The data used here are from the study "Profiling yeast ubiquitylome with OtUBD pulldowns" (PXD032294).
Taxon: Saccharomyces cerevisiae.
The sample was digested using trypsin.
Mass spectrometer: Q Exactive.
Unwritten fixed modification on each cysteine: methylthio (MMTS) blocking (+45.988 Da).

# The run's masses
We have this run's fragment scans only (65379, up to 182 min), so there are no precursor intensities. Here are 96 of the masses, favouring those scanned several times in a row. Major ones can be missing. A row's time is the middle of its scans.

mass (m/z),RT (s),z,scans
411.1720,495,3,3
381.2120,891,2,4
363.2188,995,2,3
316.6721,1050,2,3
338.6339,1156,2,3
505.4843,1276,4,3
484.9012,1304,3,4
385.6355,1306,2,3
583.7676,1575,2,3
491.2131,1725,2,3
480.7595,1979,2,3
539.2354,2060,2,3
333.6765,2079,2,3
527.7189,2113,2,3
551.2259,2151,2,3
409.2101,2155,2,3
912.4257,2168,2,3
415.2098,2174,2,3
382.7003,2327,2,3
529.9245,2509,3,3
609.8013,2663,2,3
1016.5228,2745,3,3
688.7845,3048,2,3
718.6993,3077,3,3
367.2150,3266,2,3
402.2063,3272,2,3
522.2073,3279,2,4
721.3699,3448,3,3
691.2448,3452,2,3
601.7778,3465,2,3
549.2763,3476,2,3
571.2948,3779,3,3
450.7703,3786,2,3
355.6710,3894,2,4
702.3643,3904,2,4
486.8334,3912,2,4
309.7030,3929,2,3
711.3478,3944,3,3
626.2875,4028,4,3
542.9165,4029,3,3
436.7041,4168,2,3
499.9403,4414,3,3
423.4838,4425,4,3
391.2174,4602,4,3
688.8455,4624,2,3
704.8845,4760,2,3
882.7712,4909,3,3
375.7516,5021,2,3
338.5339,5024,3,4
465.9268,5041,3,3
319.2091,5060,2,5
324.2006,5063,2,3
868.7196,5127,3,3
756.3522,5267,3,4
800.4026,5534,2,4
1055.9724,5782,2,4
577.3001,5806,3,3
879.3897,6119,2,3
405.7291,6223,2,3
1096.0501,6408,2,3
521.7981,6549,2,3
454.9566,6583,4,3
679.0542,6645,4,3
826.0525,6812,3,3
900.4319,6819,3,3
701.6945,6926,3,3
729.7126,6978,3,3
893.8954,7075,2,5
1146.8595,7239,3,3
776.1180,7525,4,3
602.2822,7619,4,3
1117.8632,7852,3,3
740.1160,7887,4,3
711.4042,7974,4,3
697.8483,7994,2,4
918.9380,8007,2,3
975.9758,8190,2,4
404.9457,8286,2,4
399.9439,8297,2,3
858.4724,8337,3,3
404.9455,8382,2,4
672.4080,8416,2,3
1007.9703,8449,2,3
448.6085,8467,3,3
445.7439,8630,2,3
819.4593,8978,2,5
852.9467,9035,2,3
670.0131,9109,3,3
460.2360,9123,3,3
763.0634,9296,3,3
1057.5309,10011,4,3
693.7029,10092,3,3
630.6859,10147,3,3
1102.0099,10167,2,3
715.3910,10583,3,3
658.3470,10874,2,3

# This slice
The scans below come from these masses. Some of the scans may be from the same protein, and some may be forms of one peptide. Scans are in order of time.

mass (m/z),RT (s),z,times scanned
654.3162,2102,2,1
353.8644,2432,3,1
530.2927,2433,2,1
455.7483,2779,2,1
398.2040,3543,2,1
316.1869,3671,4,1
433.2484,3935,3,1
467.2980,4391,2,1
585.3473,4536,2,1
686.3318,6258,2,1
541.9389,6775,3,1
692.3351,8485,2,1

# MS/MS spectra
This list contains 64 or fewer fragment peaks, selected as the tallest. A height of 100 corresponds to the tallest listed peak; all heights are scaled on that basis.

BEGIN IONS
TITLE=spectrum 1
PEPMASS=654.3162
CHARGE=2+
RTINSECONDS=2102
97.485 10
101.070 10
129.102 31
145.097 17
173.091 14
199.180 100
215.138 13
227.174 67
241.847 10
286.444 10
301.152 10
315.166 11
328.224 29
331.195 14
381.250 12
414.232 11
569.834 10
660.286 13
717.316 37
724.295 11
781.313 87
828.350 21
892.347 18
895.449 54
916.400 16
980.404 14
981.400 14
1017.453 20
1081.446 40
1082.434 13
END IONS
Possible identities:
  ILTAQGGM[Oxidation]GDNSK (90%)
Identified fragments:
101.07 imm Q
129.10 y1-H2O
145.10 int. TA-CO
173.09 int. TA
199.18 a2
215.14 int. LT
227.17 b2
301.15 int. TAQ
328.22 b3
381.25 b4-H2O
414.23 int. LTAQ
717.32 y8-CH4SO
724.30 y7
781.31 y8
892.35 y9-NH3
980.40 y10
981.40 y10 isotope
1017.45 y11-CH4SO
1081.45 y11

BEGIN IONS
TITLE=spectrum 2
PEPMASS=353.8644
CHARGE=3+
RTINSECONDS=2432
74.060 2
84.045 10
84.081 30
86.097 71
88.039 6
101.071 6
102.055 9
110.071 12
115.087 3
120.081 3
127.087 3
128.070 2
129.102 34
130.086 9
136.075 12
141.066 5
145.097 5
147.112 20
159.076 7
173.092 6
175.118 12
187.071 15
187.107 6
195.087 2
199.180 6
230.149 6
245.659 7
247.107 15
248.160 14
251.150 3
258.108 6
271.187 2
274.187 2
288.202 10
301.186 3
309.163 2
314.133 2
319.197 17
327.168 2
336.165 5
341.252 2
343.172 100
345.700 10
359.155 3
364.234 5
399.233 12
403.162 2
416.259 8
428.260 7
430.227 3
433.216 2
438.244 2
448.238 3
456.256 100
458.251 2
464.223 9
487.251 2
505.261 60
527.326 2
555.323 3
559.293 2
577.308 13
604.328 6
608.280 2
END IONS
Possible identities:
  RADLVGEATK (99%)
Identified fragments:
74.06 y1^2+
84.05 imm E-H2O
84.08 imm K-NH3
86.10 imm L/I
88.04 imm D
102.06 imm E
129.10 y1-H2O
130.09 y1-NH3
145.10 int. AT-CO
147.11 y1
159.08 int. AD-CO
173.09 int. AT
187.07 int. AD
230.15 y2-H2O
248.16 y2
258.11 int. GEA
301.19 y3-H2O
319.20 y3
343.17 b3
359.16 int. GEAT
428.26 a4
430.23 y4-H2O
438.24 b4-H2O
448.24 y4
456.26 b4
487.25 y5-H2O
505.26 y5
527.33 a5
555.32 b5
604.33 y6

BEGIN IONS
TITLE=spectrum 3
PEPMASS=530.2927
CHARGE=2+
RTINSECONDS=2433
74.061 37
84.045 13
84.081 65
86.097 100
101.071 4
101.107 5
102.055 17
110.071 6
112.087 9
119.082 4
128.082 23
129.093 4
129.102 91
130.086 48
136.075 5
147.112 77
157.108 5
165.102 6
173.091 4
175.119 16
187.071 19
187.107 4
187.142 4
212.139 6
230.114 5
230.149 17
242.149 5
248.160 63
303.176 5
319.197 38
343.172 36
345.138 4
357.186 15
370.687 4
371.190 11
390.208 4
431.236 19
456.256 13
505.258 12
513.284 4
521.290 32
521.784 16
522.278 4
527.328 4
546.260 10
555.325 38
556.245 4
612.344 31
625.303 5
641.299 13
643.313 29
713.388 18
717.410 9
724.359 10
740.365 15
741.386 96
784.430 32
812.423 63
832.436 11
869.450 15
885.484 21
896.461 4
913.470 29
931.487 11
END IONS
The same neutral mass as scan 2, in a different charge state and at about the same time. The peaks in common include that scan's b3, b4, b5, y1, y2, y3 and y5.
Possible identities:
  RADLVGEATK (99%)
Identified fragments:
74.06 imm T
84.05 imm E-H2O
84.08 imm K-NH3
86.10 imm L/I
101.11 imm K
102.06 imm E
112.09 imm R-NH3
129.10 y1-H2O
130.09 y1-NH3
147.11 y1
173.09 int. AT
187.07 int. AD
230.15 y2-H2O
248.16 y2
319.20 y3
343.17 b3
456.26 b4
505.26 y5
521.29 parent-H2O^2+
521.78 parent-NH3^2+
527.33 a5
555.33 b5
612.34 b6
713.39 a7
717.41 y7
724.36 b7-NH3
741.39 b7
784.43 a8
812.42 b8
832.44 y8
913.47 b9

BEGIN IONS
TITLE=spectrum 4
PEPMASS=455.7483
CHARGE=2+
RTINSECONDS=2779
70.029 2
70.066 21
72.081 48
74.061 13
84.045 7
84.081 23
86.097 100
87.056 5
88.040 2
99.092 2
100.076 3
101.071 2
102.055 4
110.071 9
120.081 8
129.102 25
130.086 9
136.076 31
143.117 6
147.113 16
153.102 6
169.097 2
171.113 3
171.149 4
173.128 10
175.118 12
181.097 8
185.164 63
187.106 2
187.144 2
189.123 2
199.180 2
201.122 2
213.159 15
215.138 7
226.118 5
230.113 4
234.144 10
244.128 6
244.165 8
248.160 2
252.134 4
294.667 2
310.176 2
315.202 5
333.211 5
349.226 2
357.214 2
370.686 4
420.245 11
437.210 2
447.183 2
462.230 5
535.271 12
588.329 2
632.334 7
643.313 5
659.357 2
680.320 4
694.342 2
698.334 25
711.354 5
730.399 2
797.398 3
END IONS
Possible identities:
  LVYN[Deamidated]SVSK (99%)
Identified fragments:
72.08 imm V
84.08 imm K-NH3
86.10 imm L/I
129.10 y1-H2O
130.09 y1-NH3
136.08 imm Y
147.11 y1
169.10 int. SV-H2O
185.16 a2
187.11 int. SV
213.16 b2
234.14 y2
315.20 y3-H2O
333.21 y3
420.25 y4
535.27 y5
680.32 y6-H2O
698.33 y6
797.40 y7

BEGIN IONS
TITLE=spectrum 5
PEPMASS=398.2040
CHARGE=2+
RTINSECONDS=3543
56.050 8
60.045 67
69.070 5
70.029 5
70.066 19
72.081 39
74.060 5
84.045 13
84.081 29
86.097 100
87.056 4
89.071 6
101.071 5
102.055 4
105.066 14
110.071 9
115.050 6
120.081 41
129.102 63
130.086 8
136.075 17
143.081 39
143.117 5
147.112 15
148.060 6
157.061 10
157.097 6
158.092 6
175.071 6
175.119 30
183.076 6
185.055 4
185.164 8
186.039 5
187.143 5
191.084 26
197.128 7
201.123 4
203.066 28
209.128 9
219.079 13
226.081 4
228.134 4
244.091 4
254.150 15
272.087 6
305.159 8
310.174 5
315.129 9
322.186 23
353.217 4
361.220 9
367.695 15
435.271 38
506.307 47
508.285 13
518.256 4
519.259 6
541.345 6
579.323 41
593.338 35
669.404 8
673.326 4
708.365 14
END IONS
Possible identities:
  SSDALFR (99%)
Identified fragments:
60.05 a1
86.10 imm L/I
120.08 imm F
157.06 b2-H2O
158.09 y1-NH3
175.07 b2
175.12 y1
272.09 b3-H2O
305.16 y2-NH3
322.19 y2
435.27 y3
506.31 y4
708.37 y6

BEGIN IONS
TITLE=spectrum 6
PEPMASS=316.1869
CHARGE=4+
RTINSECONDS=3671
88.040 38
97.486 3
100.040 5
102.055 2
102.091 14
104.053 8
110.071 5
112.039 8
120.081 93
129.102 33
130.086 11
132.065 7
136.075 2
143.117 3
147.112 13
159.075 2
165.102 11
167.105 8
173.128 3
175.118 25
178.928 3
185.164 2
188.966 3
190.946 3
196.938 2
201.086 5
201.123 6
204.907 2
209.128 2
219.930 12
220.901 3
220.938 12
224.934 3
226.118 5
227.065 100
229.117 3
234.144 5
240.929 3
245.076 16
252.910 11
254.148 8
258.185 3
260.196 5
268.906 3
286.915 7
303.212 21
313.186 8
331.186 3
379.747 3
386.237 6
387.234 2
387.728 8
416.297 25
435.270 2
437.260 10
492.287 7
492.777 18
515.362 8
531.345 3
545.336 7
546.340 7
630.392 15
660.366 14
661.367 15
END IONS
Possible identities:
  LFQDKDVLKR (99%)
Identified fragments:
88.04 imm D
120.08 imm F
175.12 y1
258.19 y4^2+
303.21 y2
379.75 y6^2+
416.30 y3
437.26 y7^2+
492.29 y8-H2O^2+
492.78 y8-NH3^2+
515.36 y4
630.39 y5

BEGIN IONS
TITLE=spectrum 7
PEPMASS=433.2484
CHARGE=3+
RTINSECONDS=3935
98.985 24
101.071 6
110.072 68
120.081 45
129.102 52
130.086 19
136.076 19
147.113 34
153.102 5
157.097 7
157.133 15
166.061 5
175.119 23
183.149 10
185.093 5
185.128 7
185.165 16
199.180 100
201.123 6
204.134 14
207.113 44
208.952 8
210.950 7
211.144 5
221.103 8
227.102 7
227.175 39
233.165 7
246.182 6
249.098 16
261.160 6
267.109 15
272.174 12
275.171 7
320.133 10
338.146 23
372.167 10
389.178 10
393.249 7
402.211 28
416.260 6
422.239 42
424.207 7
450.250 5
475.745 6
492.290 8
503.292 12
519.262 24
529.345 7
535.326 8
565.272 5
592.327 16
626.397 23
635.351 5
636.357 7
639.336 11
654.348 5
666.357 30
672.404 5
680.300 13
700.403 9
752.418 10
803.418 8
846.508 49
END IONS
Possible identities:
  LAEHPIKDFVK picked at isotope +1 (99%)
Identified fragments:
110.07 imm H
120.08 imm F
129.10 y1-H2O
130.09 y1-NH3
147.11 y1
157.13 a2
185.13 b2
246.18 y2
320.13 int. AEH-H2O
338.15 int. AEH
393.25 y3
492.29 y8^2+
592.33 y10^2+
700.40 int. PIKDFV
846.51 y7

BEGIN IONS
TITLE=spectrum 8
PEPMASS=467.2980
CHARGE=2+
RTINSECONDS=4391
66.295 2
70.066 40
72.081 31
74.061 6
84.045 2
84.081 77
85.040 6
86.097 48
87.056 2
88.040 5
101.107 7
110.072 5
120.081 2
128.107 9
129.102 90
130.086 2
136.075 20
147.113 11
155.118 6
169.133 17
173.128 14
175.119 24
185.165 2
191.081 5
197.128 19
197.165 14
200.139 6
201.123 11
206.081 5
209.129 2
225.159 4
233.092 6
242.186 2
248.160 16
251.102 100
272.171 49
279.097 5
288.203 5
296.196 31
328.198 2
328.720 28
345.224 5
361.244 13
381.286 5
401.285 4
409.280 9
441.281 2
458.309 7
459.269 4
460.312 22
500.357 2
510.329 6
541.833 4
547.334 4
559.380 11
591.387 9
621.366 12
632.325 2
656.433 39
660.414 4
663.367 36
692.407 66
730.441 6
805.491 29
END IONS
Possible identities:
  KIAYIGLR (99%)
Identified fragments:
84.08 imm K-NH3
86.10 imm L/I
101.11 a1
136.08 imm Y
175.12 y1
225.16 b2-NH3
242.19 b2
288.20 y2
296.20 b3-NH3
328.20 y3-NH3
345.22 y3
441.28 y4-NH3
458.31 y4
621.37 y5
692.41 y6
805.49 y7
Probable second peptide in the scan: DYPVVITK, charge 2, m/z 467.77; its peaks: y1 147.11, y2 248.16, b2 279.10, y3 361.24, y4 460.31, y5 559.38, y6 656.43

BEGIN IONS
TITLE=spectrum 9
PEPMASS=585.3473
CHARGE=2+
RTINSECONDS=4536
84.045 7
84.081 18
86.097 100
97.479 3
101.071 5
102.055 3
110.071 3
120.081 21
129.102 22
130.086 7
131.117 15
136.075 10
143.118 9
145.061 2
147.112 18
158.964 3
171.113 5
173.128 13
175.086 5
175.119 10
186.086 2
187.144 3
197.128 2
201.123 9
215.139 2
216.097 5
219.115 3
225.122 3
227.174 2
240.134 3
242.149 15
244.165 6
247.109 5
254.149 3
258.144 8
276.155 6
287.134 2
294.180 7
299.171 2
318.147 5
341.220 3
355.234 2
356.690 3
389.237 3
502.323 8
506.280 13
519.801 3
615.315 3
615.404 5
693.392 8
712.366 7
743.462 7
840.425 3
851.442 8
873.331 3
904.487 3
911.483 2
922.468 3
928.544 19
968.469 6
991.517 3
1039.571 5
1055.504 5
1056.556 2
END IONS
Possible identities:
  IQGQGAILIEK (99%)
Identified fragments:
84.05 imm E-H2O
84.08 imm K-NH3
86.10 imm L/I
101.07 imm Q
102.06 imm E
129.10 y1-H2O
130.09 y1-NH3
147.11 y1
186.09 int. QG
225.12 b2-NH3
227.17 int. IL
242.15 b2
258.14 y2-H2O
276.16 y2
299.17 b3
355.23 int. GAIL
389.24 y3
502.32 y4
519.80 y10-H2O^2+
615.40 y5
743.46 y7
928.54 y9
1039.57 y10-NH3

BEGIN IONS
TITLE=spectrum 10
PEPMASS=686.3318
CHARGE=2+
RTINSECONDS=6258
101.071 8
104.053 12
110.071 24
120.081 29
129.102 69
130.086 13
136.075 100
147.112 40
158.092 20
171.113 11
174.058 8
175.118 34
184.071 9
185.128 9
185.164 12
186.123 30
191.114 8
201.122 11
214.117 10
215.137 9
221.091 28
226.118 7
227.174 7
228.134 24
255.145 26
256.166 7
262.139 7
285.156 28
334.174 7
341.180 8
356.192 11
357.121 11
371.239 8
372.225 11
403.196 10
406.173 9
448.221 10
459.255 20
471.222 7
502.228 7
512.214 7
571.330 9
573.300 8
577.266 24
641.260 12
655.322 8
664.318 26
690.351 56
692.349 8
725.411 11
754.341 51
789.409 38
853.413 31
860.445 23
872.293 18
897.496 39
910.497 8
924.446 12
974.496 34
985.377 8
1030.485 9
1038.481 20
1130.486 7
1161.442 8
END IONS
Possible identities:
  YGINAVIEM[Oxidation]AM[Oxidation]K (90%)
Identified fragments:
104.05 imm M
129.10 y1-H2O
130.09 y1-NH3
136.08 imm Y
147.11 y1
221.09 b2
285.16 int. GIN
334.17 b3
356.19 int. GINA
448.22 b4
502.23 b5-NH3
512.21 y4
577.27 y5-CH4SO
641.26 y5
754.34 y6
789.41 y7-CH4SO
853.41 y7
860.45 b8
924.45 y8
974.50 y9-CH4SO
1038.48 y9

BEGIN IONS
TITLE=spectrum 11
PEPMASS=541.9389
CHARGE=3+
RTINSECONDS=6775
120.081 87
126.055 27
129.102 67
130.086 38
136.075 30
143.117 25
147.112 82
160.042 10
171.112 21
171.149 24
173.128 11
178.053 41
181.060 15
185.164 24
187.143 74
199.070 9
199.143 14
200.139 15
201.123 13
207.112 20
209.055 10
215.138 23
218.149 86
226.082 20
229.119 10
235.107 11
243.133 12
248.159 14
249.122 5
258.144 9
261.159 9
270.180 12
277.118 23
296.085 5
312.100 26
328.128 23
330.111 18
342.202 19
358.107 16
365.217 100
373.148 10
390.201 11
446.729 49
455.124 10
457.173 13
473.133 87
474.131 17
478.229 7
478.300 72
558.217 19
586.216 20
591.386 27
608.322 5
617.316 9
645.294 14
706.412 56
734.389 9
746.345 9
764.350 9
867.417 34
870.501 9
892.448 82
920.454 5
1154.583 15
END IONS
Possible identities:
  ENFELVPFRDETK (90%)
Identified fragments:
120.08 imm F
129.10 y1-H2O
130.09 y1-NH3
147.11 y1
226.08 b2-H2O
248.16 y2
342.20 int. ELV
373.15 b3-H2O
390.20 int. FEL
446.73 y7^2+
608.32 y10-H2O^2+
645.29 int. PFRDE
746.35 int. PFRDET
892.45 y7

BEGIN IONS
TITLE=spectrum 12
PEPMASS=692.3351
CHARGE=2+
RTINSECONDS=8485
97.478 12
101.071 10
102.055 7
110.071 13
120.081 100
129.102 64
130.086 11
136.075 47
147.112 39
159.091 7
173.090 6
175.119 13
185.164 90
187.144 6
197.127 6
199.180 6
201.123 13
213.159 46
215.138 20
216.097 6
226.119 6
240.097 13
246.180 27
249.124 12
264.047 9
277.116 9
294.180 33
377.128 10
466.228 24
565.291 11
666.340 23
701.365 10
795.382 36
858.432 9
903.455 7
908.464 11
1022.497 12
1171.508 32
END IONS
Possible identities:
  VLCNLETVGDFK (99%)
Identified fragments:
102.06 imm E
120.08 imm F
129.10 y1-H2O
130.09 y1-NH3
147.11 y1
185.16 a2
201.12 int. TV
213.16 b2
264.05 int. CN
294.18 y2
377.13 int. LCN
466.23 y4
565.29 y5
666.34 y6
795.38 y7
908.46 y8
1022.50 y9
1171.51 y10

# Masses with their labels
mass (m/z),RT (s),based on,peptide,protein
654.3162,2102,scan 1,ILTAQGGM[Oxidation]GDNSK,HST2
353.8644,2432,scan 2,RADLVGEATK,CAR1
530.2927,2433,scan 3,RADLVGEATK,CAR1
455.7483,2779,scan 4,LVYN[Deamidated]SVSK,CAR1
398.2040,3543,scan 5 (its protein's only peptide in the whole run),SSDALFR,TCO89 (rests on one peptide)
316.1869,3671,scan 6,LFQDKDVLKR,HST2
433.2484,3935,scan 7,LAEHPIKDFVK picked at isotope +1,HST2
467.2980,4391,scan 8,KIAYIGLR,CAR1
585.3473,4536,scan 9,IQGQGAILIEK,YOR111W
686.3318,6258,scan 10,YGINAVIEM[Oxidation]AM[Oxidation]K,CAR1
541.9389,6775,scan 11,ENFELVPFRDETK,YOR111W
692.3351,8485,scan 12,VLCNLETVGDFK,HST2

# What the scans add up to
- Scans 1, 6, 7 and 12: 4 peptides of NAD-dependent protein deacetylase HST2 (HST2, P53686). These scans cover residues 102-111, 159-169, 245-256 and 290-302 of its 357 residues.
- Scans 2, 3, 4, 8 and 10: 4 peptides of Arginase (CAR1, P00812). These scans cover residues 91-108, 195-202 and 228-239 of its 333 residues.
- Scans 9 and 11: 2 peptides of dTTP/UTP pyrophosphatase (YOR111W, Q99210). These scans cover residues 153-165 and 195-205 of its 232 residues.